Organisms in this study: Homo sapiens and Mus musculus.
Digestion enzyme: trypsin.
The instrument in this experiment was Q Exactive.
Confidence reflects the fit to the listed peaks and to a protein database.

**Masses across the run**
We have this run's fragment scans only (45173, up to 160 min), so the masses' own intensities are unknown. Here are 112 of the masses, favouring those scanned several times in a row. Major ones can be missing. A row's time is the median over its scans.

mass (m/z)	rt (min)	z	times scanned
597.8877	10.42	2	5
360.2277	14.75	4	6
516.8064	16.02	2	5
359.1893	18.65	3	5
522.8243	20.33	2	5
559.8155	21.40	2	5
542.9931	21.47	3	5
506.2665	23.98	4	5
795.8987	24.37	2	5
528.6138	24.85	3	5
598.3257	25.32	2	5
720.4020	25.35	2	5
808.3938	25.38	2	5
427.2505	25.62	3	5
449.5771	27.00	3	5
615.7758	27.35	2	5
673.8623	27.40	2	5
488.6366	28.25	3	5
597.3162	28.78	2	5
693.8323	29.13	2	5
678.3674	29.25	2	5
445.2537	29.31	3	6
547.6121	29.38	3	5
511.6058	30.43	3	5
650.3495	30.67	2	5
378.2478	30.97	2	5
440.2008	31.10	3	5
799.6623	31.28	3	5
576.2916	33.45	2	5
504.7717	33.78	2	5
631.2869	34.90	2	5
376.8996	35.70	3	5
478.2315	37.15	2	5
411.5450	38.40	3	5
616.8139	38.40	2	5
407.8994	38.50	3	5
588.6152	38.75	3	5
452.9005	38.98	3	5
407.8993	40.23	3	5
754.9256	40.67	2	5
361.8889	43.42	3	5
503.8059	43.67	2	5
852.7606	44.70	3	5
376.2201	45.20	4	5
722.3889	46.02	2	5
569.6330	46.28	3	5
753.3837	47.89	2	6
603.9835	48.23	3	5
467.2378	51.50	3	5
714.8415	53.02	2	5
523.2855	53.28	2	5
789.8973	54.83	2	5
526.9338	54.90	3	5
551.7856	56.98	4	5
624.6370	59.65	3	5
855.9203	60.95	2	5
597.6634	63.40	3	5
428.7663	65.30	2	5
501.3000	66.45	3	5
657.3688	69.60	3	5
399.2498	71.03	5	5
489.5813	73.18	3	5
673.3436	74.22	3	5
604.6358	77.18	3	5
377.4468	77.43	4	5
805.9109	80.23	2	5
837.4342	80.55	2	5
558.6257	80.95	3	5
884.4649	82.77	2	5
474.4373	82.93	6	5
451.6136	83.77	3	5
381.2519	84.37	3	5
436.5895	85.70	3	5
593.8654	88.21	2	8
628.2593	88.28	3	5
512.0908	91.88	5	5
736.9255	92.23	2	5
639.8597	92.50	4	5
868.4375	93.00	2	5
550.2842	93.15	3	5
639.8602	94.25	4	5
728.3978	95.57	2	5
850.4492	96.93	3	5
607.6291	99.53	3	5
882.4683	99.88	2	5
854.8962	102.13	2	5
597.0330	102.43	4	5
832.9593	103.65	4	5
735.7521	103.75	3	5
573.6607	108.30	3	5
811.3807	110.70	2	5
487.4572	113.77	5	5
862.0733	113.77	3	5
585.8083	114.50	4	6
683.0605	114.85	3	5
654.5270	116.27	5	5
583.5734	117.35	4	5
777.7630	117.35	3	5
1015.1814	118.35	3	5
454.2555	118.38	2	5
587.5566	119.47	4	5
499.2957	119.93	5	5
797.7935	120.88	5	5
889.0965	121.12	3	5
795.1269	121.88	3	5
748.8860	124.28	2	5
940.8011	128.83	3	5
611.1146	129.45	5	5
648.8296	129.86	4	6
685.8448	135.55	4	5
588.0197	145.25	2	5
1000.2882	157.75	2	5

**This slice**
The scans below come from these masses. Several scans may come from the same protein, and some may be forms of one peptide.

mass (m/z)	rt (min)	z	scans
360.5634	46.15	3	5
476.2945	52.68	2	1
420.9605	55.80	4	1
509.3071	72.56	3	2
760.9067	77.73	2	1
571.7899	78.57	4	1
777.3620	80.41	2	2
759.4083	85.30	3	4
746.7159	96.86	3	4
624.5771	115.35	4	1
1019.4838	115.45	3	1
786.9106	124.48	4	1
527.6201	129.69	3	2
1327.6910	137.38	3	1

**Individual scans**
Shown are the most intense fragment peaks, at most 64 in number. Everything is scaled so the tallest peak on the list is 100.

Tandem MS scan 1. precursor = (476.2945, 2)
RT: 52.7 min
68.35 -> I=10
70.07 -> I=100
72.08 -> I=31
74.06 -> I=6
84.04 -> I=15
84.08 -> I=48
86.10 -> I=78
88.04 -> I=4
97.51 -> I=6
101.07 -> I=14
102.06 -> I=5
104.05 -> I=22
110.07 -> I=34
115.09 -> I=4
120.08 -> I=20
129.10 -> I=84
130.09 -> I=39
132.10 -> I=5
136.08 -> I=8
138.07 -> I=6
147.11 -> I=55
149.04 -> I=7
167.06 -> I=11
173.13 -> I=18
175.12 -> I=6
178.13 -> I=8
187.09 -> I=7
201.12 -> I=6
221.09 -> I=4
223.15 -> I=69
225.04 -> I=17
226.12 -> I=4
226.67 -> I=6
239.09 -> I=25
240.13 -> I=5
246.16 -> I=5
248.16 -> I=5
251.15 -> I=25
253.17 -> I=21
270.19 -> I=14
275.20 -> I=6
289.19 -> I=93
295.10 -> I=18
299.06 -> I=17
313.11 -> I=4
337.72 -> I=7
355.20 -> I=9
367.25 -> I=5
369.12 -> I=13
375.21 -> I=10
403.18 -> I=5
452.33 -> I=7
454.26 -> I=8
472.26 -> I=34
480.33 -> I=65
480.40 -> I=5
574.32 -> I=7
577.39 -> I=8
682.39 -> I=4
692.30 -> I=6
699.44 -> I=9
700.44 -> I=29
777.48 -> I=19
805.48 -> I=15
Candidate peptides:
#1 IRPLPPMK 99%
Source protein: Large ribosomal subunit protein uL2m (MRPL2, Q5T653)
Annotated peaks:
68.35 -> I=10 (?)
70.07 -> I=100 (imm(P))
72.08 -> I=31 (?)
74.06 -> I=6 (?)
84.04 -> I=15 (?)
84.08 -> I=48 (imm(K-NH3))
86.10 -> I=78 (imm(L/I))
88.04 -> I=4 (?)
97.51 -> I=6 (?)
101.07 -> I=14 (?)
102.06 -> I=5 (?)
104.05 -> I=22 (imm(M))
110.07 -> I=34 (?)
115.09 -> I=4 (?)
120.08 -> I=20 (?)
129.10 -> I=84 (y1-H2O)
130.09 -> I=39 (y1-NH3)
132.10 -> I=5 (?)
136.08 -> I=8 (?)
138.07 -> I=6 (?)
147.11 -> I=55 (y1)
149.04 -> I=7 (?)
167.06 -> I=11 (?)
173.13 -> I=18 (?)
175.12 -> I=6 (?)
178.13 -> I=8 (?)
187.09 -> I=7 (?)
201.12 -> I=6 (?)
221.09 -> I=4 (?)
223.15 -> I=69 (?)
225.04 -> I=17 (?)
226.12 -> I=4 (?)
226.67 -> I=6 (?)
239.09 -> I=25 (?)
240.13 -> I=5 (?)
246.16 -> I=5 (?)
248.16 -> I=5 (?)
251.15 -> I=25 (?)
253.17 -> I=21 (b2-NH3)
270.19 -> I=14 (b2)
275.20 -> I=6 (?)
289.19 -> I=93 (b5 2+)
295.10 -> I=18 (?)
299.06 -> I=17 (?)
313.11 -> I=4 (?)
337.72 -> I=7 (b6 2+)
355.20 -> I=9 (?)
367.25 -> I=5 (b3)
369.12 -> I=13 (?)
375.21 -> I=10 (y3)
403.18 -> I=5 (?)
452.33 -> I=7 (a4)
454.26 -> I=8 (?)
472.26 -> I=34 (y4)
480.33 -> I=65 (b4)
480.40 -> I=5 (?)
574.32 -> I=7 (?)
577.39 -> I=8 (b5)
682.39 -> I=4 (y6)
692.30 -> I=6 (?)
699.44 -> I=9 (?)
700.44 -> I=29 (?)
777.48 -> I=19 (a7)
805.48 -> I=15 (b7)

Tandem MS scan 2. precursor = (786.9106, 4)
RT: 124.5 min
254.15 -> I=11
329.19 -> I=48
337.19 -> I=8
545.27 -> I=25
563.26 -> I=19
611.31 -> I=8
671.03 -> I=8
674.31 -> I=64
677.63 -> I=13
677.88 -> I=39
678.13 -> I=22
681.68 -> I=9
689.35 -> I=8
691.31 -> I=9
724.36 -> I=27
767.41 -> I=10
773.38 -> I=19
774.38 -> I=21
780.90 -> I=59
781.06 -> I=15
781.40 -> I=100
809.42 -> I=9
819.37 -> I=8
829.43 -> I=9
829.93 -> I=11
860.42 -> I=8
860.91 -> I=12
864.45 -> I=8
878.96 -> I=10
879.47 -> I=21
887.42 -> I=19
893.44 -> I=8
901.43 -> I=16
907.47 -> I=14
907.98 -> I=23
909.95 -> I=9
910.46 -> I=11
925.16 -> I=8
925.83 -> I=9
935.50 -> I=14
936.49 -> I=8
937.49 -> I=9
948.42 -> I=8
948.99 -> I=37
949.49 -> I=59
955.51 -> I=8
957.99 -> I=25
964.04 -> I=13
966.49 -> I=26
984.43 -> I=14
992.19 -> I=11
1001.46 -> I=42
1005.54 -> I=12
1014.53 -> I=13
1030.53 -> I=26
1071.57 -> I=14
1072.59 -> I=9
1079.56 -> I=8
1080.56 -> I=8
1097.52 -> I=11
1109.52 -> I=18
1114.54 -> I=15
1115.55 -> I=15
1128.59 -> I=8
Candidate peptides:
#1 MAVAAREGDAHPLGALPVGTLINNVESEPGR picked at isotope +3 99%
Source protein: Large ribosomal subunit protein uL2m (MRPL2, Q5T653)
Annotated peaks:
254.15 -> I=11 (int PVG)
329.19 -> I=48 (y3)
337.19 -> I=8 (?)
545.27 -> I=25 (y5)
563.26 -> I=19 (?)
611.31 -> I=8 (?)
671.03 -> I=8 (?)
674.31 -> I=64 (y6)
677.63 -> I=13 (?)
677.88 -> I=39 (?)
678.13 -> I=22 (?)
681.68 -> I=9 (?)
689.35 -> I=8 (?)
691.31 -> I=9 (?)
724.36 -> I=27 (b15 2+)
767.41 -> I=10 (?)
773.38 -> I=19 (y7)
774.38 -> I=21 (y7 isotope)
780.90 -> I=59 (b16 2+)
781.06 -> I=15 (?)
781.40 -> I=100 (b16 2+ isotope)
809.42 -> I=9 (?)
819.37 -> I=8 (?)
829.43 -> I=9 (b17 2+)
829.93 -> I=11 (b17 2+ isotope)
860.42 -> I=8 (?)
860.91 -> I=12 (?)
864.45 -> I=8 (?)
878.96 -> I=10 (b18 2+)
879.47 -> I=21 (b18 2+ isotope)
887.42 -> I=19 (y8)
893.44 -> I=8 (?)
901.43 -> I=16 (b9)
907.47 -> I=14 (b19 2+)
907.98 -> I=23 (b19 2+ isotope)
909.95 -> I=9 (?)
910.46 -> I=11 (?)
925.16 -> I=8 (?)
925.83 -> I=9 (?)
935.50 -> I=14 (?)
936.49 -> I=8 (?)
937.49 -> I=9 (?)
948.42 -> I=8 (?)
948.99 -> I=37 (b20-H2O 2+)
949.49 -> I=59 (b20-H2O 2+ isotope)
955.51 -> I=8 (?)
957.99 -> I=25 (b20 2+)
964.04 -> I=13 (?)
966.49 -> I=26 (?)
984.43 -> I=14 (y9-NH3)
992.19 -> I=11 (?)
1001.46 -> I=42 (y9)
1005.54 -> I=12 (b21-H2O 2+)
1014.53 -> I=13 (b21 2+)
1030.53 -> I=26 (?)
1071.57 -> I=14 (?)
1072.59 -> I=9 (?)
1079.56 -> I=8 (?)
1080.56 -> I=8 (?)
1097.52 -> I=11 (y10-NH3)
1109.52 -> I=18 (b11)
1114.54 -> I=15 (y10)
1115.55 -> I=15 (y10 isotope)
1128.59 -> I=8 (?)

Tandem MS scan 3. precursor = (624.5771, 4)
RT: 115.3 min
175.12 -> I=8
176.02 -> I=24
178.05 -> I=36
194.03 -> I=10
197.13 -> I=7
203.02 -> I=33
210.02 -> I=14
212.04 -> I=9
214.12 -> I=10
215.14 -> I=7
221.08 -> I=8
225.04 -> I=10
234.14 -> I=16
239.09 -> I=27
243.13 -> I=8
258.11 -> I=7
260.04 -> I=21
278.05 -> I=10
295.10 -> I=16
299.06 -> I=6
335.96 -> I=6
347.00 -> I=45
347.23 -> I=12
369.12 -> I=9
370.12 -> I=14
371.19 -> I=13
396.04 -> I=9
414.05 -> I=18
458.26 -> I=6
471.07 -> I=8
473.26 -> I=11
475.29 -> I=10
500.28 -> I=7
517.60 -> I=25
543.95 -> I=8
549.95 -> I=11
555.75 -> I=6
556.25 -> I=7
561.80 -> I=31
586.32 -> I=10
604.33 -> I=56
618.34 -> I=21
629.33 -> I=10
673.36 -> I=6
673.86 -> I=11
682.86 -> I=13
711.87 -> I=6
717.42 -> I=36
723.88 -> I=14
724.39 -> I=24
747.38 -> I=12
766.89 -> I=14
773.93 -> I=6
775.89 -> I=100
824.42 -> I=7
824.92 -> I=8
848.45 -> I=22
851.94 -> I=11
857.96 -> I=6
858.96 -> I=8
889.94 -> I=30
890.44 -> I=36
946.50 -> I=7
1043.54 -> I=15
Candidate peptides:
#1 TRLEEKVEHLEEGPMIEQLSK 99%
Source protein: Large ribosomal subunit protein mL42 (MRPL42, Q9Y6G3)
Annotated peaks:
175.12 -> I=8 (?)
176.02 -> I=24 (?)
178.05 -> I=36 (?)
194.03 -> I=10 (?)
197.13 -> I=7 (?)
203.02 -> I=33 (?)
210.02 -> I=14 (?)
212.04 -> I=9 (?)
214.12 -> I=10 (?)
215.14 -> I=7 (int LE-CO)
221.08 -> I=8 (?)
225.04 -> I=10 (?)
234.14 -> I=16 (y2)
239.09 -> I=27 (?)
243.13 -> I=8 (int LE)
258.11 -> I=7 (int EQ)
260.04 -> I=21 (?)
278.05 -> I=10 (?)
295.10 -> I=16 (?)
299.06 -> I=6 (?)
335.96 -> I=6 (?)
347.00 -> I=45 (?)
347.23 -> I=12 (y3)
369.12 -> I=9 (?)
370.12 -> I=14 (?)
371.19 -> I=13 (int IEQ)
396.04 -> I=9 (?)
414.05 -> I=18 (?)
458.26 -> I=6 (y4-NH3)
471.07 -> I=8 (?)
473.26 -> I=11 (y8 2+)
475.29 -> I=10 (y4)
500.28 -> I=7 (b4)
517.60 -> I=25 (b13 3+)
543.95 -> I=8 (?)
549.95 -> I=11 (b14 3+)
555.75 -> I=6 (?)
556.25 -> I=7 (?)
561.80 -> I=31 (b9 2+)
586.32 -> I=10 (y5-H2O)
604.33 -> I=56 (y5)
618.34 -> I=21 (b10 2+)
629.33 -> I=10 (b5)
673.36 -> I=6 (?)
673.86 -> I=11 (b11-H2O 2+)
682.86 -> I=13 (b11 2+)
711.87 -> I=6 (?)
717.42 -> I=36 (y6)
723.88 -> I=14 (?)
724.39 -> I=24 (?)
747.38 -> I=12 (b12 2+)
766.89 -> I=14 (b13-H2O 2+)
773.93 -> I=6 (?)
775.89 -> I=100 (b13 2+)
824.42 -> I=7 (b14 2+)
824.92 -> I=8 (b14 2+ isotope)
848.45 -> I=22 (y7)
851.94 -> I=11 (?)
857.96 -> I=6 (?)
858.96 -> I=8 (?)
889.94 -> I=30 (b15 2+)
890.44 -> I=36 (b15 2+ isotope)
946.50 -> I=7 (?)
1043.54 -> I=15 (?)

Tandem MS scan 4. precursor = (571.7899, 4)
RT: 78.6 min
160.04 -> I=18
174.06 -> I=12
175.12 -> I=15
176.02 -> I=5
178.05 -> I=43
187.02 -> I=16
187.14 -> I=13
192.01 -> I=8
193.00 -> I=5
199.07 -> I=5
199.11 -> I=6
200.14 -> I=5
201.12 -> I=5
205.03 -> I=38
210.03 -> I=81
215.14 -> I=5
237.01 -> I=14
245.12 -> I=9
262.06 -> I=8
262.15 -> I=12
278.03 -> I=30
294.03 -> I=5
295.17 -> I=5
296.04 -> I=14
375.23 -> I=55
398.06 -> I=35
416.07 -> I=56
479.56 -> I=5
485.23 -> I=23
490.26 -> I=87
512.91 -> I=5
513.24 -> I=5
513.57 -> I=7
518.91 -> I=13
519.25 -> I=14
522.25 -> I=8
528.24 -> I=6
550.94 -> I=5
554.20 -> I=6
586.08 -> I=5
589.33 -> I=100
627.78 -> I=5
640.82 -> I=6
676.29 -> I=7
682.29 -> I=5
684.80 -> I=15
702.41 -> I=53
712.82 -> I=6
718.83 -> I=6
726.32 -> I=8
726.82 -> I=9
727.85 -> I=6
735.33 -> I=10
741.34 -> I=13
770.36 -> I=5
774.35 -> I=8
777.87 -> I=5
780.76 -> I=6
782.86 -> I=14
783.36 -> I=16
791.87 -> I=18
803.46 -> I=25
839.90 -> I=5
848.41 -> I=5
Candidate peptides:
#1 [Acetyl]-MENHKSNNKENITIVDISR 90%
Source protein: Transmembrane protein 126A (TMEM126A, Q9H061)
Annotated peaks:
160.04 -> I=18 (?)
174.06 -> I=12 (b1)
175.12 -> I=15 (y1)
176.02 -> I=5 (?)
178.05 -> I=43 (?)
187.02 -> I=16 (?)
187.14 -> I=13 (int IT-CO)
192.01 -> I=8 (?)
193.00 -> I=5 (?)
199.07 -> I=5 (?)
199.11 -> I=6 (?)
200.14 -> I=5 (?)
201.12 -> I=5 (int IS)
205.03 -> I=38 (?)
210.03 -> I=81 (?)
215.14 -> I=5 (int IT)
237.01 -> I=14 (?)
245.12 -> I=9 (y2-NH3)
262.06 -> I=8 (?)
262.15 -> I=12 (y2)
278.03 -> I=30 (?)
294.03 -> I=5 (?)
295.17 -> I=5 (y5 2+)
296.04 -> I=14 (?)
375.23 -> I=55 (y3)
398.06 -> I=35 (?)
416.07 -> I=56 (?)
479.56 -> I=5 (?)
485.23 -> I=23 (?)
490.26 -> I=87 (y4)
512.91 -> I=5 (?)
513.24 -> I=5 (?)
513.57 -> I=7 (?)
518.91 -> I=13 (?)
519.25 -> I=14 (?)
522.25 -> I=8 (?)
528.24 -> I=6 (b13 3+)
550.94 -> I=5 (?)
554.20 -> I=6 (b4)
586.08 -> I=5 (?)
589.33 -> I=100 (y5)
627.78 -> I=5 (b10 2+)
640.82 -> I=6 (?)
676.29 -> I=7 (b11-NH3 2+)
682.29 -> I=5 (b5)
684.80 -> I=15 (b11 2+)
702.41 -> I=53 (y6)
712.82 -> I=6 (?)
718.83 -> I=6 (?)
726.32 -> I=8 (?)
726.82 -> I=9 (?)
727.85 -> I=6 (?)
735.33 -> I=10 (?)
741.34 -> I=13 (b12 2+)
770.36 -> I=5 (?)
774.35 -> I=8 (?)
777.87 -> I=5 (?)
780.76 -> I=6 (?)
782.86 -> I=14 (b13-H2O 2+)
783.36 -> I=16 (b13-NH3 2+)
791.87 -> I=18 (b13 2+)
803.46 -> I=25 (y7)
839.90 -> I=5 (b14-NH3 2+)
848.41 -> I=5 (b14 2+)

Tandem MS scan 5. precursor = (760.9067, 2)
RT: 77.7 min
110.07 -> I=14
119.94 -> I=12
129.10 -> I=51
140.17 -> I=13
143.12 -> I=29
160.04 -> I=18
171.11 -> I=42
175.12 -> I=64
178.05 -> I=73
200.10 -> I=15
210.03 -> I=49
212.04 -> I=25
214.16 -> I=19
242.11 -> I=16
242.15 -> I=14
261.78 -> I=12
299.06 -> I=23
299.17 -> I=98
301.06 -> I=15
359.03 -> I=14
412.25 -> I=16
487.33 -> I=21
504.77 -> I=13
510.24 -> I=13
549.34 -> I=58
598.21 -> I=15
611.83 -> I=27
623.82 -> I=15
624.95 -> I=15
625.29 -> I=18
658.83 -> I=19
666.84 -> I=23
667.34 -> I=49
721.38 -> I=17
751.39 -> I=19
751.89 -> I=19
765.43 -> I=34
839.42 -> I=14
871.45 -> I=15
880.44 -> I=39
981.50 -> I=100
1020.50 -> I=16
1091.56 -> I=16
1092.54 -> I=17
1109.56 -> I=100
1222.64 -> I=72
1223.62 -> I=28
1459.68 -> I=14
Candidate peptides:
#1 VAQLQTDYDALKR 99%
Source protein: Centrosomal protein of 135 kDa (CEP135, Q66GS9)
Annotated peaks:
110.07 -> I=14 (?)
119.94 -> I=12 (?)
129.10 -> I=51 (?)
140.17 -> I=13 (?)
143.12 -> I=29 (a2)
160.04 -> I=18 (?)
171.11 -> I=42 (b2)
175.12 -> I=64 (y1)
178.05 -> I=73 (?)
200.10 -> I=15 (int AQ)
210.03 -> I=49 (?)
212.04 -> I=25 (?)
214.16 -> I=19 (int QL-CO)
242.11 -> I=16 (?)
242.15 -> I=14 (int QL)
261.78 -> I=12 (?)
299.06 -> I=23 (?)
299.17 -> I=98 (b3)
301.06 -> I=15 (?)
359.03 -> I=14 (?)
412.25 -> I=16 (b4)
487.33 -> I=21 (y4)
504.77 -> I=13 (?)
510.24 -> I=13 (?)
549.34 -> I=58 (?)
598.21 -> I=15 (?)
611.83 -> I=27 (y10 2+)
623.82 -> I=15 (?)
624.95 -> I=15 (?)
625.29 -> I=18 (?)
658.83 -> I=19 (?)
666.84 -> I=23 (y11-H2O 2+)
667.34 -> I=49 (y11-NH3 2+)
721.38 -> I=17 (?)
751.39 -> I=19 (?)
751.89 -> I=19 (?)
765.43 -> I=34 (y6)
839.42 -> I=14 (?)
871.45 -> I=15 (?)
880.44 -> I=39 (y7)
981.50 -> I=100 (y8)
1020.50 -> I=16 (?)
1091.56 -> I=16 (y9-H2O)
1092.54 -> I=17 (y9-NH3)
1109.56 -> I=100 (y9)
1222.64 -> I=72 (y10)
1223.62 -> I=28 (?)
1459.68 -> I=14 (?)

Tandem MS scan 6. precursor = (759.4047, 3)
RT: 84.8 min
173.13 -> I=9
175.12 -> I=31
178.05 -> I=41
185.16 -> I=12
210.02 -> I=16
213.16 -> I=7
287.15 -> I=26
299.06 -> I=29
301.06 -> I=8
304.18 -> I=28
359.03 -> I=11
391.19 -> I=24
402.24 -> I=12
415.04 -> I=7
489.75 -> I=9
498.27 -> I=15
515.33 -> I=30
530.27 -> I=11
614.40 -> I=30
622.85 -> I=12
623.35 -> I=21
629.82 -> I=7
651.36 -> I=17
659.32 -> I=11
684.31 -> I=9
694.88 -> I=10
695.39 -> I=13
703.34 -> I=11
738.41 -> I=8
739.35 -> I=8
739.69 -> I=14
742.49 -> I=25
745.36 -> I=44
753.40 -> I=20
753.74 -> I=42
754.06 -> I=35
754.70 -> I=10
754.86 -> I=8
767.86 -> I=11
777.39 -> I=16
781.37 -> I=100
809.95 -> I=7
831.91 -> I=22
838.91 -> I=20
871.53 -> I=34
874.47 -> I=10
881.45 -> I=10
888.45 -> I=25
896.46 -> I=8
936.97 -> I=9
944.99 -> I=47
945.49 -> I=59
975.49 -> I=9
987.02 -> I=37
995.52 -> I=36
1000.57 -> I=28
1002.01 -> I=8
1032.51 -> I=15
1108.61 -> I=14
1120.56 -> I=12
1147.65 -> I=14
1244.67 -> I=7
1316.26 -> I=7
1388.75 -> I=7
Candidate peptides:
#1 FRPEETKSGPFEEKVIQVR 99%
Source protein: Large ribosomal subunit protein uL2m (MRPL2, Q5T653)
Annotated peaks:
173.13 -> I=9 (?)
175.12 -> I=31 (y1)
178.05 -> I=41 (?)
185.16 -> I=12 (int VI-CO)
210.02 -> I=16 (?)
213.16 -> I=7 (int VI)
287.15 -> I=26 (b2-NH3)
299.06 -> I=29 (?)
301.06 -> I=8 (?)
304.18 -> I=28 (b2)
359.03 -> I=11 (?)
391.19 -> I=24 (?)
402.24 -> I=12 (y3)
415.04 -> I=7 (?)
489.75 -> I=9 (?)
498.27 -> I=15 (?)
515.33 -> I=30 (y4)
530.27 -> I=11 (b4)
614.40 -> I=30 (y5)
622.85 -> I=12 (y10 2+)
623.35 -> I=21 (?)
629.82 -> I=7 (b11-H2O 2+)
651.36 -> I=17 (y11 2+)
659.32 -> I=11 (b5)
684.31 -> I=9 (?)
694.88 -> I=10 (y12 2+)
695.39 -> I=13 (y12 2+ isotope)
703.34 -> I=11 (b12 2+)
738.41 -> I=8 (?)
739.35 -> I=8 (?)
739.69 -> I=14 (?)
742.49 -> I=25 (y6)
745.36 -> I=44 (?)
753.40 -> I=20 (parent-H2O 3+)
753.74 -> I=42 (parent-NH3 3+)
754.06 -> I=35 (?)
754.70 -> I=10 (?)
754.86 -> I=8 (?)
767.86 -> I=11 (b13 2+)
777.39 -> I=16 (?)
781.37 -> I=100 (?)
809.95 -> I=7 (?)
831.91 -> I=22 (b14 2+)
838.91 -> I=20 (?)
871.53 -> I=34 (y7)
874.47 -> I=10 (?)
881.45 -> I=10 (b15 2+)
888.45 -> I=25 (b7)
896.46 -> I=8 (?)
936.97 -> I=9 (?)
944.99 -> I=47 (?)
945.49 -> I=59 (?)
975.49 -> I=9 (b8)
987.02 -> I=37 (y17 2+)
995.52 -> I=36 (?)
1000.57 -> I=28 (y8)
1002.01 -> I=8 (b17 2+)
1032.51 -> I=15 (b9)
1108.61 -> I=14 (?)
1120.56 -> I=12 (?)
1147.65 -> I=14 (y9)
1244.67 -> I=7 (?)
1316.26 -> I=7 (?)
1388.75 -> I=7 (y12)

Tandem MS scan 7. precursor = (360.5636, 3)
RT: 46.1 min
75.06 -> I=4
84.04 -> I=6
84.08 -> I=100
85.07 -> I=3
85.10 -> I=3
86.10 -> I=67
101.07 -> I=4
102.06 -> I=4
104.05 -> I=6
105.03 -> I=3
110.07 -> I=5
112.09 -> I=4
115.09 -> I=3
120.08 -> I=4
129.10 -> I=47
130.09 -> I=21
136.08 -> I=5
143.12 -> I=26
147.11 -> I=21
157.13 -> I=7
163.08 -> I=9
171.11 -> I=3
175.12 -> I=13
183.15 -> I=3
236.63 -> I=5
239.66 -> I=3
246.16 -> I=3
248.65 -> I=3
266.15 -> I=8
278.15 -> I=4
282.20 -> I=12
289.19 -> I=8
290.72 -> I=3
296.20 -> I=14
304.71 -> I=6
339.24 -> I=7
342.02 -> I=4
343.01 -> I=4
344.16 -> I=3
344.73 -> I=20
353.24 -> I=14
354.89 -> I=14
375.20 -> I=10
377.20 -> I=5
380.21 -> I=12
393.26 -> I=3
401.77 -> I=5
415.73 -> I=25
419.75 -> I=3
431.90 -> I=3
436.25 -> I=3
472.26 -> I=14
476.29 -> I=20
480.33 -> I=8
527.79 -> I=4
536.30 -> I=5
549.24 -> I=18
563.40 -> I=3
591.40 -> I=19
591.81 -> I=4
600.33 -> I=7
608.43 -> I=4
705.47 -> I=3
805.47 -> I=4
Relative to scan 1, the neutral mass is about 128.09 Da heavier. Shared peaks include scan 1's y1, y3 and y4. Moved by the same mass, divided by the ion's charge: that scan's b4 to 608.43 (b5 here), b5 to 705.47 (b6 here), b5 2+ to 353.24 (b6 2+ here), b6 2+ to 401.77 (b7 2+ here).
Candidate peptides:
#1 KIRPLPPMK 99%
Source protein: Large ribosomal subunit protein uL2m (MRPL2, Q5T653)
Annotated peaks:
75.06 -> I=4 (?)
84.04 -> I=6 (?)
84.08 -> I=100 (imm(K-NH3))
85.07 -> I=3 (?)
85.10 -> I=3 (?)
86.10 -> I=67 (imm(L/I))
101.07 -> I=4 (?)
102.06 -> I=4 (?)
104.05 -> I=6 (imm(M))
105.03 -> I=3 (?)
110.07 -> I=5 (?)
112.09 -> I=4 (imm(R-NH3))
115.09 -> I=3 (?)
120.08 -> I=4 (?)
129.10 -> I=47 (y1-H2O)
130.09 -> I=21 (y1-NH3)
136.08 -> I=5 (?)
143.12 -> I=26 (?)
147.11 -> I=21 (y1)
157.13 -> I=7 (?)
163.08 -> I=9 (?)
171.11 -> I=3 (?)
175.12 -> I=13 (?)
183.15 -> I=3 (?)
236.63 -> I=5 (y4 2+)
239.66 -> I=3 (b4-NH3 2+)
246.16 -> I=3 (?)
248.65 -> I=3 (?)
266.15 -> I=8 (?)
278.15 -> I=4 (y2)
282.20 -> I=12 (?)
289.19 -> I=8 (?)
290.72 -> I=3 (?)
296.20 -> I=14 (b5-NH3 2+)
304.71 -> I=6 (b5 2+)
339.24 -> I=7 (?)
342.02 -> I=4 (?)
343.01 -> I=4 (?)
344.16 -> I=3 (?)
344.73 -> I=20 (b6-NH3 2+)
353.24 -> I=14 (b6 2+)
354.89 -> I=14 (parent-NH3 3+)
375.20 -> I=10 (y3)
377.20 -> I=5 (?)
380.21 -> I=12 (?)
393.26 -> I=3 (b7-NH3 2+)
401.77 -> I=5 (b7 2+)
415.73 -> I=25 (?)
419.75 -> I=3 (y7 2+)
431.90 -> I=3 (?)
436.25 -> I=3 (?)
472.26 -> I=14 (y4)
476.29 -> I=20 (y8 2+)
480.33 -> I=8 (int IRPL)
527.79 -> I=4 (?)
536.30 -> I=5 (?)
549.24 -> I=18 (?)
563.40 -> I=3 (?)
591.40 -> I=19 (b5-NH3)
591.81 -> I=4 (?)
600.33 -> I=7 (?)
608.43 -> I=4 (b5)
705.47 -> I=3 (b6)
805.47 -> I=4 (?)

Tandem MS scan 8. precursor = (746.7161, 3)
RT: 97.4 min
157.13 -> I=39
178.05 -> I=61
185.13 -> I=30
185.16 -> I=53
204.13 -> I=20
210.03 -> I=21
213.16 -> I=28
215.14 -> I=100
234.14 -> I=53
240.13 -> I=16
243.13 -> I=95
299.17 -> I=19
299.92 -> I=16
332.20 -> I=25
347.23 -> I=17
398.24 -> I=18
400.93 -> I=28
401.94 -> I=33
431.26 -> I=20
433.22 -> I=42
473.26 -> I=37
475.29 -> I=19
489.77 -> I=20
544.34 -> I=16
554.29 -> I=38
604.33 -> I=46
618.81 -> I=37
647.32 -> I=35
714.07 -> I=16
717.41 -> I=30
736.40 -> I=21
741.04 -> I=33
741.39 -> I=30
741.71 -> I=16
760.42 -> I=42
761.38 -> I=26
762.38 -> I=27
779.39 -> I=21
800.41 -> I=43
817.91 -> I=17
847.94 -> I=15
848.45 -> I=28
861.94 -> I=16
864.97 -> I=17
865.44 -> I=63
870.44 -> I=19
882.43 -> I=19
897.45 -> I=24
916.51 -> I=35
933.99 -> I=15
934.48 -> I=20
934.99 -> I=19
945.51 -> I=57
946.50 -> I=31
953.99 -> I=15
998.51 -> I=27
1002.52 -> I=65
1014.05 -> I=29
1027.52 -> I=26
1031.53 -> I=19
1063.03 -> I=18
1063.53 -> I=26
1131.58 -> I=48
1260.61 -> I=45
Against scan 3, this peptide measures about 257.15 Da lighter. Recurring here: that scan's y2, y3, y4, y5, y6, y7 and y8 2+. Shifted by that mass, divided by the ion's charge: that scan's b4 to 243.13 (b2 here), b9 2+ to 433.22 (b7 2+ here), b10 2+ to 489.77 (b8 2+ here), b11 2+ to 554.29 (b9 2+ here), b12 2+ to 618.81 (b10 2+ here).
Candidate peptides:
#1 LEEKVEHLEEGPMIEQLSK 99%
Source protein: Large ribosomal subunit protein mL42 (MRPL42, Q9Y6G3)
Annotated peaks:
157.13 -> I=39 (?)
178.05 -> I=61 (?)
185.13 -> I=30 (?)
185.16 -> I=53 (?)
204.13 -> I=20 (?)
210.03 -> I=21 (?)
213.16 -> I=28 (?)
215.14 -> I=100 (a2)
234.14 -> I=53 (y2)
240.13 -> I=16 (?)
243.13 -> I=95 (b2)
299.17 -> I=19 (?)
299.92 -> I=16 (?)
332.20 -> I=25 (?)
347.23 -> I=17 (y3)
398.24 -> I=18 (?)
400.93 -> I=28 (?)
401.94 -> I=33 (?)
431.26 -> I=20 (?)
433.22 -> I=42 (b7 2+)
473.26 -> I=37 (y8 2+)
475.29 -> I=19 (y4)
489.77 -> I=20 (b8 2+)
544.34 -> I=16 (?)
554.29 -> I=38 (b9 2+)
604.33 -> I=46 (y5)
618.81 -> I=37 (b10 2+)
647.32 -> I=35 (b11 2+)
714.07 -> I=16 (?)
717.41 -> I=30 (y6)
736.40 -> I=21 (?)
741.04 -> I=33 (parent-NH3 3+)
741.39 -> I=30 (?)
741.71 -> I=16 (?)
760.42 -> I=42 (?)
761.38 -> I=26 (b13 2+)
762.38 -> I=27 (?)
779.39 -> I=21 (?)
800.41 -> I=43 (?)
817.91 -> I=17 (b14 2+)
847.94 -> I=15 (?)
848.45 -> I=28 (y7)
861.94 -> I=16 (?)
864.97 -> I=17 (?)
865.44 -> I=63 (b7)
870.44 -> I=19 (?)
882.43 -> I=19 (b15 2+)
897.45 -> I=24 (?)
916.51 -> I=35 (?)
933.99 -> I=15 (y16 2+)
934.48 -> I=20 (?)
934.99 -> I=19 (?)
945.51 -> I=57 (y8)
946.50 -> I=31 (?)
953.99 -> I=15 (?)
998.51 -> I=27 (y17 2+)
1002.52 -> I=65 (y9)
1014.05 -> I=29 (?)
1027.52 -> I=26 (?)
1031.53 -> I=19 (?)
1063.03 -> I=18 (y18 2+)
1063.53 -> I=26 (y18 2+ isotope)
1131.58 -> I=48 (y10)
1260.61 -> I=45 (y11)

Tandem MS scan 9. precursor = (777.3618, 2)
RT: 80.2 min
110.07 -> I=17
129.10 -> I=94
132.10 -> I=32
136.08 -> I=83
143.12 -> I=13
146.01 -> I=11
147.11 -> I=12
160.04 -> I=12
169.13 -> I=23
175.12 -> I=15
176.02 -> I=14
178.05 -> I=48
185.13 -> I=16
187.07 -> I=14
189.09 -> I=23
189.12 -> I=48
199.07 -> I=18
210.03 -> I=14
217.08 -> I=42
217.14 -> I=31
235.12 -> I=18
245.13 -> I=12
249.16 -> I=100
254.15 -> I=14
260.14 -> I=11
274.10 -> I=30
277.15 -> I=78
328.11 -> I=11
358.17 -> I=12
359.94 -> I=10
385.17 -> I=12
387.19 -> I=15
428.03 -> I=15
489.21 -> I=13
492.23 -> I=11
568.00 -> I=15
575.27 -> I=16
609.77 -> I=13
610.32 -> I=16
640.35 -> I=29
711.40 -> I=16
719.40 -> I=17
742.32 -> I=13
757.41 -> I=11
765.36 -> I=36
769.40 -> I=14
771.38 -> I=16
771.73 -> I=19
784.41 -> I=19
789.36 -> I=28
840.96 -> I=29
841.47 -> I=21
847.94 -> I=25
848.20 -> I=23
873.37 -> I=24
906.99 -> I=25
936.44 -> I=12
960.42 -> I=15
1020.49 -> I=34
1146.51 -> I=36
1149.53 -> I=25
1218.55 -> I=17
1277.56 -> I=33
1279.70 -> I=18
Candidate peptides:
#1 IYMKNDPSAESEGL 99%
Source protein: Corrinoid adenosyltransferase MMAB (MMAB, Q96EY8)
Annotated peaks:
110.07 -> I=17 (?)
129.10 -> I=94 (?)
132.10 -> I=32 (y1)
136.08 -> I=83 (imm(Y))
143.12 -> I=13 (?)
146.01 -> I=11 (?)
147.11 -> I=12 (?)
160.04 -> I=12 (?)
169.13 -> I=23 (?)
175.12 -> I=15 (?)
176.02 -> I=14 (?)
178.05 -> I=48 (?)
185.13 -> I=16 (?)
187.07 -> I=14 (?)
189.09 -> I=23 (?)
189.12 -> I=48 (y2)
199.07 -> I=18 (?)
210.03 -> I=14 (?)
217.08 -> I=42 (?)
217.14 -> I=31 (?)
235.12 -> I=18 (?)
245.13 -> I=12 (?)
249.16 -> I=100 (a2)
254.15 -> I=14 (?)
260.14 -> I=11 (?)
274.10 -> I=30 (int SEG)
277.15 -> I=78 (b2)
328.11 -> I=11 (?)
358.17 -> I=12 (int KND)
359.94 -> I=10 (?)
385.17 -> I=12 (int PSAE)
387.19 -> I=15 (y4-H2O)
428.03 -> I=15 (?)
489.21 -> I=13 (int MKND)
492.23 -> I=11 (?)
568.00 -> I=15 (?)
575.27 -> I=16 (b10 2+)
609.77 -> I=13 (?)
610.32 -> I=16 (?)
640.35 -> I=29 (?)
711.40 -> I=16 (?)
719.40 -> I=17 (?)
742.32 -> I=13 (?)
757.41 -> I=11 (?)
765.36 -> I=36 (b6)
769.40 -> I=14 (?)
771.38 -> I=16 (?)
771.73 -> I=19 (?)
784.41 -> I=19 (?)
789.36 -> I=28 (y8)
840.96 -> I=29 (?)
841.47 -> I=21 (?)
847.94 -> I=25 (?)
848.20 -> I=23 (?)
873.37 -> I=24 (?)
906.99 -> I=25 (?)
936.44 -> I=12 (?)
960.42 -> I=15 (?)
1020.49 -> I=34 (b9)
1146.51 -> I=36 (?)
1149.53 -> I=25 (b10)
1218.55 -> I=17 (b11-H2O)
1277.56 -> I=33 (y12)
1279.70 -> I=18 (?)

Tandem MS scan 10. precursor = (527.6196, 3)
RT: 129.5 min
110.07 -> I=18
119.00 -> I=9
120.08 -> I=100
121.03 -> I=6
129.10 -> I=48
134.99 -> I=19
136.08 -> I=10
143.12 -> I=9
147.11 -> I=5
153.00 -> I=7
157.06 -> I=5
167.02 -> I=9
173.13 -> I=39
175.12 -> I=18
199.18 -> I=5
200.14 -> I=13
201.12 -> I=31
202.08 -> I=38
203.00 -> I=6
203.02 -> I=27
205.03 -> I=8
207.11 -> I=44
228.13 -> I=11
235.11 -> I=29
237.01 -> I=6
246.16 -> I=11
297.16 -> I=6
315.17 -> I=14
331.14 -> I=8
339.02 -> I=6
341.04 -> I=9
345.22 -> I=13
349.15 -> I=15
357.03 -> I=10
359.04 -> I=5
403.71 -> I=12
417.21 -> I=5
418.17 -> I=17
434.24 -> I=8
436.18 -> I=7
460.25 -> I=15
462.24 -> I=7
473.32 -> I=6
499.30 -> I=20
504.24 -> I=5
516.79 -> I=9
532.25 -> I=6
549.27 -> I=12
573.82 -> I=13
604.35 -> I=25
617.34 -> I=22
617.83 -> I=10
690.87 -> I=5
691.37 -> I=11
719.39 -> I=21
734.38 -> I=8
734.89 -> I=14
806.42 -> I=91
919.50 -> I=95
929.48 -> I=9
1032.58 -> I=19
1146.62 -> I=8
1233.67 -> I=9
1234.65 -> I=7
Candidate peptides:
#1 ISFSNIISDMKVAR 99%
Source protein: Small ribosomal subunit protein mS31 (MRPS31, Q92665)
Annotated peaks:
110.07 -> I=18 (?)
119.00 -> I=9 (?)
120.08 -> I=100 (imm(F))
121.03 -> I=6 (?)
129.10 -> I=48 (?)
134.99 -> I=19 (?)
136.08 -> I=10 (?)
143.12 -> I=9 (?)
147.11 -> I=5 (?)
153.00 -> I=7 (?)
157.06 -> I=5 (?)
167.02 -> I=9 (?)
173.13 -> I=39 (a2)
175.12 -> I=18 (y1)
199.18 -> I=5 (?)
200.14 -> I=13 (int NI-CO)
201.12 -> I=31 (b2)
202.08 -> I=38 (int SN)
203.00 -> I=6 (?)
203.02 -> I=27 (?)
205.03 -> I=8 (?)
207.11 -> I=44 (int SF-CO)
228.13 -> I=11 (int NI)
235.11 -> I=29 (int SF)
237.01 -> I=6 (?)
246.16 -> I=11 (y2)
297.16 -> I=6 (int SNI-H2O)
315.17 -> I=14 (int SNI)
331.14 -> I=8 (int FSN-H2O)
339.02 -> I=6 (?)
341.04 -> I=9 (?)
345.22 -> I=13 (y3)
349.15 -> I=15 (int FSN)
357.03 -> I=10 (?)
359.04 -> I=5 (?)
403.71 -> I=12 (y7 2+)
417.21 -> I=5 (b4-H2O)
418.17 -> I=17 (?)
434.24 -> I=8 (?)
436.18 -> I=7 (?)
460.25 -> I=15 (y8 2+)
462.24 -> I=7 (int FSNI)
473.32 -> I=6 (y4)
499.30 -> I=20 (?)
504.24 -> I=5 (?)
516.79 -> I=9 (y9 2+)
532.25 -> I=6 (?)
549.27 -> I=12 (b5)
573.82 -> I=13 (y10 2+)
604.35 -> I=25 (y5)
617.34 -> I=22 (y11 2+)
617.83 -> I=10 (?)
690.87 -> I=5 (y12 2+)
691.37 -> I=11 (?)
719.39 -> I=21 (y6)
734.38 -> I=8 (y13 2+)
734.89 -> I=14 (?)
806.42 -> I=91 (y7)
919.50 -> I=95 (y8)
929.48 -> I=9 (?)
1032.58 -> I=19 (y9)
1146.62 -> I=8 (y10)
1233.67 -> I=9 (y11)
1234.65 -> I=7 (?)

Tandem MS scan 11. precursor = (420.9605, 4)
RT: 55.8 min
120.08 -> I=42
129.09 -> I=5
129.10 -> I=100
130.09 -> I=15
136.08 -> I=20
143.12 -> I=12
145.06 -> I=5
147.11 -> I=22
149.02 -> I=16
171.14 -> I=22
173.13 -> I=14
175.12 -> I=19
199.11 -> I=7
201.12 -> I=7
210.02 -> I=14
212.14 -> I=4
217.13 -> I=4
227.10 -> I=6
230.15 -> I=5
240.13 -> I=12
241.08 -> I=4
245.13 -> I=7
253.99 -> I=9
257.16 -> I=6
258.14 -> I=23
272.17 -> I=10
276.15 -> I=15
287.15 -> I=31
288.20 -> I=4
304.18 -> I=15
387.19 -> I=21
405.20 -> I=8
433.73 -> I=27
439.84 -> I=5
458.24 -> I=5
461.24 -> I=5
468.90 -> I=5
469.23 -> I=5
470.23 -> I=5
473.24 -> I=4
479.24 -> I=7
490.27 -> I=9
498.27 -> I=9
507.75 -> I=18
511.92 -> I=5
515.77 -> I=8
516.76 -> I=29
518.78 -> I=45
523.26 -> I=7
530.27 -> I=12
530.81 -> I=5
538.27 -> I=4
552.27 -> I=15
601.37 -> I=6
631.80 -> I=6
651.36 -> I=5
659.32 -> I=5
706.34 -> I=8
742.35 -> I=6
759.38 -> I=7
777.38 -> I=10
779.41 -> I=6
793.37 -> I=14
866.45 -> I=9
Relative to scan 6, this peptide measures about 595.38 Da lighter. The peaks in common include scan 6's b2, b4 and b5. Shifted by that mass: scan 6's y6 to 147.11 (y1 here), y7 to 276.15 (y2 here), y9 to 552.27 (y4 here), y12 to 793.37 (y7 here).
Candidate peptides:
#1 FRPEETKSGPFEEK 99%
Source protein: Large ribosomal subunit protein uL2m (MRPL2, Q5T653)
Annotated peaks:
120.08 -> I=42 (imm(F))
129.09 -> I=5 (?)
129.10 -> I=100 (y1-H2O)
130.09 -> I=15 (y1-NH3)
136.08 -> I=20 (?)
143.12 -> I=12 (?)
145.06 -> I=5 (?)
147.11 -> I=22 (y1)
149.02 -> I=16 (?)
171.14 -> I=22 (?)
173.13 -> I=14 (?)
175.12 -> I=19 (?)
199.11 -> I=7 (?)
201.12 -> I=7 (?)
210.02 -> I=14 (?)
212.14 -> I=4 (?)
217.13 -> I=4 (?)
227.10 -> I=6 (?)
230.15 -> I=5 (?)
240.13 -> I=12 (?)
241.08 -> I=4 (?)
245.13 -> I=7 (?)
253.99 -> I=9 (?)
257.16 -> I=6 (?)
258.14 -> I=23 (y2-H2O)
272.17 -> I=10 (?)
276.15 -> I=15 (y2)
287.15 -> I=31 (b2-NH3)
288.20 -> I=4 (?)
304.18 -> I=15 (b2)
387.19 -> I=21 (y3-H2O)
405.20 -> I=8 (y3)
433.73 -> I=27 (?)
439.84 -> I=5 (?)
458.24 -> I=5 (?)
461.24 -> I=5 (y8 2+)
468.90 -> I=5 (?)
469.23 -> I=5 (b12 3+)
470.23 -> I=5 (?)
473.24 -> I=4 (?)
479.24 -> I=7 (b8-H2O 2+)
490.27 -> I=9 (?)
498.27 -> I=9 (?)
507.75 -> I=18 (b9-H2O 2+)
511.92 -> I=5 (y13 3+)
515.77 -> I=8 (?)
516.76 -> I=29 (b9 2+)
518.78 -> I=45 (?)
523.26 -> I=7 (?)
530.27 -> I=12 (b4)
530.81 -> I=5 (?)
538.27 -> I=4 (?)
552.27 -> I=15 (y4)
601.37 -> I=6 (?)
631.80 -> I=6 (y11-H2O 2+)
651.36 -> I=5 (?)
659.32 -> I=5 (b5)
706.34 -> I=8 (y6)
742.35 -> I=6 (b6-H2O)
759.38 -> I=7 (?)
777.38 -> I=10 (?)
779.41 -> I=6 (?)
793.37 -> I=14 (y7)
866.45 -> I=9 (?)
Likely interfering peptide: GGLGLSGAKANYR (3+), giving y1 175.12, y4 523.26, y5 651.36, y7 779.41, y8 866.45

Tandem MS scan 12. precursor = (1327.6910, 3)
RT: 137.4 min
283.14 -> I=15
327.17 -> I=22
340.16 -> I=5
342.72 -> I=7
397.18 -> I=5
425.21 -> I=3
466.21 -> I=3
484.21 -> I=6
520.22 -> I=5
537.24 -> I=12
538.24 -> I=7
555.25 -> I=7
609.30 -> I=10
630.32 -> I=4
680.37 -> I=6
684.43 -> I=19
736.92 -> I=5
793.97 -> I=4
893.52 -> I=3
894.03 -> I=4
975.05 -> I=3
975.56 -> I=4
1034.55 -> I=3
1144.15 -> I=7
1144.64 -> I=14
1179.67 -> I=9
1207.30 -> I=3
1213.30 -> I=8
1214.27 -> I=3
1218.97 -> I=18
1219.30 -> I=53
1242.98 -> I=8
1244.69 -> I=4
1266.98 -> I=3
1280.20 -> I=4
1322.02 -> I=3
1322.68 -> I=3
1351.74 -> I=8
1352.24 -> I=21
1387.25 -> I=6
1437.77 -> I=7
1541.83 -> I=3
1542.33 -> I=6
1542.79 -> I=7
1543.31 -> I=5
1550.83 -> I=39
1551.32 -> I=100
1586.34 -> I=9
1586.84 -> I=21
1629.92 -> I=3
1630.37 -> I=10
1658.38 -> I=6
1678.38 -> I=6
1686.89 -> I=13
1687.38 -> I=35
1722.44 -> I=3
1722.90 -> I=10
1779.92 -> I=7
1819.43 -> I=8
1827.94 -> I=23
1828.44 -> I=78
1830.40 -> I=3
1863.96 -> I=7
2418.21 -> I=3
Candidate peptides:
#1 [Acetyl]-AAAAPNAGGSAPETAGSAEAPLQYSLLLQYLVGDKRQPR 90%
Source protein: Mitochondrial import inner membrane translocase subunit Tim22 (TIMM22, Q9Y584)
Annotated peaks:
283.14 -> I=15 (int APN)
327.17 -> I=22 (b4)
340.16 -> I=5 (int PNAG)
342.72 -> I=7 (y5 2+)
397.18 -> I=5 (int PNAGG)
425.21 -> I=3 (?)
466.21 -> I=3 (?)
484.21 -> I=6 (int PNAGGS)
520.22 -> I=5 (?)
537.24 -> I=12 (?)
538.24 -> I=7 (?)
555.25 -> I=7 (?)
609.30 -> I=10 (b7)
630.32 -> I=4 (?)
680.37 -> I=6 (y11 2+)
684.43 -> I=19 (y5)
736.92 -> I=5 (y12 2+)
793.97 -> I=4 (?)
893.52 -> I=3 (y15 2+)
894.03 -> I=4 (y15 2+ isotope)
975.05 -> I=3 (y16 2+)
975.56 -> I=4 (?)
1034.55 -> I=3 (?)
1144.15 -> I=7 (y19 2+)
1144.64 -> I=14 (y19 2+ isotope)
1179.67 -> I=9 (y20 2+)
1207.30 -> I=3 (?)
1213.30 -> I=8 (?)
1214.27 -> I=3 (?)
1218.97 -> I=18 (?)
1219.30 -> I=53 (?)
1242.98 -> I=8 (?)
1244.69 -> I=4 (?)
1266.98 -> I=3 (?)
1280.20 -> I=4 (?)
1322.02 -> I=3 (parent-NH3 3+)
1322.68 -> I=3 (?)
1351.74 -> I=8 (y24 2+)
1352.24 -> I=21 (y24 2+ isotope)
1387.25 -> I=6 (y25 2+)
1437.77 -> I=7 (y26 2+)
1541.83 -> I=3 (y28-H2O 2+)
1542.33 -> I=6 (y28-NH3 2+)
1542.79 -> I=7 (?)
1543.31 -> I=5 (?)
1550.83 -> I=39 (y28 2+)
1551.32 -> I=100 (y28 2+ isotope)
1586.34 -> I=9 (y29 2+)
1586.84 -> I=21 (y29 2+ isotope)
1629.92 -> I=3 (?)
1630.37 -> I=10 (?)
1658.38 -> I=6 (y31 2+)
1678.38 -> I=6 (y32-NH3 2+)
1686.89 -> I=13 (y32 2+)
1687.38 -> I=35 (y32 2+ isotope)
1722.44 -> I=3 (?)
1722.90 -> I=10 (?)
1779.92 -> I=7 (?)
1819.43 -> I=8 (y35-NH3 2+)
1827.94 -> I=23 (y35 2+)
1828.44 -> I=78 (y35 2+ isotope)
1830.40 -> I=3 (?)
1863.96 -> I=7 (?)
2418.21 -> I=3 (?)

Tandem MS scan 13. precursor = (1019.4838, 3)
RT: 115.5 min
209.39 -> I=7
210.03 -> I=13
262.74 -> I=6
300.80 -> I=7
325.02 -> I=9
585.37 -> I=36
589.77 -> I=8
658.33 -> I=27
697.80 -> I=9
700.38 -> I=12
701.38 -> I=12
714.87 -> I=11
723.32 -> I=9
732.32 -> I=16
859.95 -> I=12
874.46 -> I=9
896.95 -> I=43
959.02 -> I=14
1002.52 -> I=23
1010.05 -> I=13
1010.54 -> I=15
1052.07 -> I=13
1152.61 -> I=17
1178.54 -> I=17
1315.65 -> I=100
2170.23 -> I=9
Candidate peptides:
#1 FLNKSSEDDAASESFLPSEGASSDPVTLR 90%
Source protein: E3 ubiquitin-protein ligase AMFR (AMFR, Q9UKV5)
Annotated peaks:
209.39 -> I=7 (?)
210.03 -> I=13 (?)
262.74 -> I=6 (?)
300.80 -> I=7 (?)
325.02 -> I=9 (?)
585.37 -> I=36 (y5)
589.77 -> I=8 (b11 2+)
658.33 -> I=27 (y13 2+)
697.80 -> I=9 (b13 2+)
700.38 -> I=12 (?)
701.38 -> I=12 (?)
714.87 -> I=11 (y14 2+)
723.32 -> I=9 (?)
732.32 -> I=16 (b14-H2O 2+)
859.95 -> I=12 (?)
874.46 -> I=9 (y8)
896.95 -> I=43 (?)
959.02 -> I=14 (?)
1002.52 -> I=23 (y10)
1010.05 -> I=13 (?)
1010.54 -> I=15 (?)
1052.07 -> I=13 (?)
1152.61 -> I=17 (?)
1178.54 -> I=17 (b11)
1315.65 -> I=100 (y13)
2170.23 -> I=9 (?)

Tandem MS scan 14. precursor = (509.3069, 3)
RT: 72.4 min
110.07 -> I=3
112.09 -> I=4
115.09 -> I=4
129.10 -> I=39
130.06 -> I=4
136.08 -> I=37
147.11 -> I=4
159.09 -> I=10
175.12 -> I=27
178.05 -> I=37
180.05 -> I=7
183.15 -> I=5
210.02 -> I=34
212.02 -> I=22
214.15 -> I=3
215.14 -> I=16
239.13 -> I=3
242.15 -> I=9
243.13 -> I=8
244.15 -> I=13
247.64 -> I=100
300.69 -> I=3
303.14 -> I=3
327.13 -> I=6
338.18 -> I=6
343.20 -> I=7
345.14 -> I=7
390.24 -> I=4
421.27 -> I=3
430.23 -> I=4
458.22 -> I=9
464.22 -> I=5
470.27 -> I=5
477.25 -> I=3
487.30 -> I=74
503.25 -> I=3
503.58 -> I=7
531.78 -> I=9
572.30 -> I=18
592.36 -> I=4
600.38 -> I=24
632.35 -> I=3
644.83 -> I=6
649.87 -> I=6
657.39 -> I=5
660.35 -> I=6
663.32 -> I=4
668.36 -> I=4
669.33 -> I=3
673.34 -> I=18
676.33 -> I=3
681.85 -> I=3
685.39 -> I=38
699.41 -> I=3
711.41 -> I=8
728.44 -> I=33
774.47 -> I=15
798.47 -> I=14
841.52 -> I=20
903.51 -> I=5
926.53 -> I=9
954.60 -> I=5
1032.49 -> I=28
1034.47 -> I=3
Candidate peptides:
#1 VAGKEVTIKVPAGTR 60%
Source protein: von Willebrand factor A domain-containing protein 8 (Vwa8, Q8CC88, Mus musculus), if the peptide is right
Annotated peaks:
110.07 -> I=3 (?)
112.09 -> I=4 (imm(R-NH3))
115.09 -> I=4 (?)
129.10 -> I=39 (?)
130.06 -> I=4 (?)
136.08 -> I=37 (?)
147.11 -> I=4 (?)
159.09 -> I=10 (?)
175.12 -> I=27 (y1)
178.05 -> I=37 (?)
180.05 -> I=7 (?)
183.15 -> I=5 (?)
210.02 -> I=34 (?)
212.02 -> I=22 (?)
214.15 -> I=3 (?)
215.14 -> I=16 (?)
239.13 -> I=3 (?)
242.15 -> I=9 (?)
243.13 -> I=8 (?)
244.15 -> I=13 (?)
247.64 -> I=100 (?)
300.69 -> I=3 (?)
303.14 -> I=3 (?)
327.13 -> I=6 (?)
338.18 -> I=6 (?)
343.20 -> I=7 (b7 2+)
345.14 -> I=7 (?)
390.24 -> I=4 (?)
421.27 -> I=3 (y8 2+)
430.23 -> I=4 (?)
458.22 -> I=9 (?)
464.22 -> I=5 (?)
470.27 -> I=5 (?)
477.25 -> I=3 (?)
487.30 -> I=74 (?)
503.25 -> I=3 (?)
503.58 -> I=7 (?)
531.78 -> I=9 (?)
572.30 -> I=18 (?)
592.36 -> I=4 (?)
600.38 -> I=24 (?)
632.35 -> I=3 (?)
644.83 -> I=6 (?)
649.87 -> I=6 (?)
657.39 -> I=5 (a7)
660.35 -> I=6 (?)
663.32 -> I=4 (?)
668.36 -> I=4 (b7-NH3)
669.33 -> I=3 (?)
673.34 -> I=18 (?)
676.33 -> I=3 (?)
681.85 -> I=3 (?)
685.39 -> I=38 (b7)
699.41 -> I=3 (?)
711.41 -> I=8 (y7-NH3)
728.44 -> I=33 (y7)
774.47 -> I=15 (?)
798.47 -> I=14 (b8)
841.52 -> I=20 (y8)
903.51 -> I=5 (?)
926.53 -> I=9 (?)
954.60 -> I=5 (?)
1032.49 -> I=28 (?)
1034.47 -> I=3 (?)

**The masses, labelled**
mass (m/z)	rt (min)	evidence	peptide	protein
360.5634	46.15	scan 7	KIRPLPPMK	MRPL2
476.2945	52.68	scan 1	IRPLPPMK	MRPL2
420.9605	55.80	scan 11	FRPEETKSGPFEEK	MRPL2
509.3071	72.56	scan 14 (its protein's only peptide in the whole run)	VAGKEVTIKVPAGTR (uncertain)	Vwa8, if the peptide is right (rests on one peptide)
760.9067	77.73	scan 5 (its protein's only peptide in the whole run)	VAQLQTDYDALKR	CEP135 (rests on one peptide)
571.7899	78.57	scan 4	[Acetyl]-MENHKSNNKENITIVDISR	TMEM126A
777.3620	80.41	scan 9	IYMKNDPSAESEGL	MMAB
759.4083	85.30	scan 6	FRPEETKSGPFEEKVIQVR	MRPL2
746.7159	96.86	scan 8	LEEKVEHLEEGPMIEQLSK	MRPL42
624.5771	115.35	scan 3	TRLEEKVEHLEEGPMIEQLSK	MRPL42
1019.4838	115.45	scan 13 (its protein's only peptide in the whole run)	FLNKSSEDDAASESFLPSEGASSDPVTLR	AMFR (rests on one peptide)
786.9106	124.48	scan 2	MAVAAREGDAHPLGALPVGTLINNVESEPGR picked at isotope +3	MRPL2
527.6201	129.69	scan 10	ISFSNIISDMKVAR	MRPS31
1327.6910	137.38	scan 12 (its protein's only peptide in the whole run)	[Acetyl]-AAAAPNAGGSAPETAGSAEAPLQYSLLLQYLVGDKRQPR	TIMM22 (rests on one peptide)

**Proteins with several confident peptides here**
- Scans 1, 2, 6, 7 and 11: 5 peptides of Large ribosomal subunit protein uL2m (MRPL2, Q5T653). These scans cover residues 112-130, 172-202 and 285-293 of its 305 residues.
- Scans 3 and 8: 2 peptides of Large ribosomal subunit protein mL42 (MRPL42, Q9Y6G3). These scans cover residues 94-114 of its 142 residues.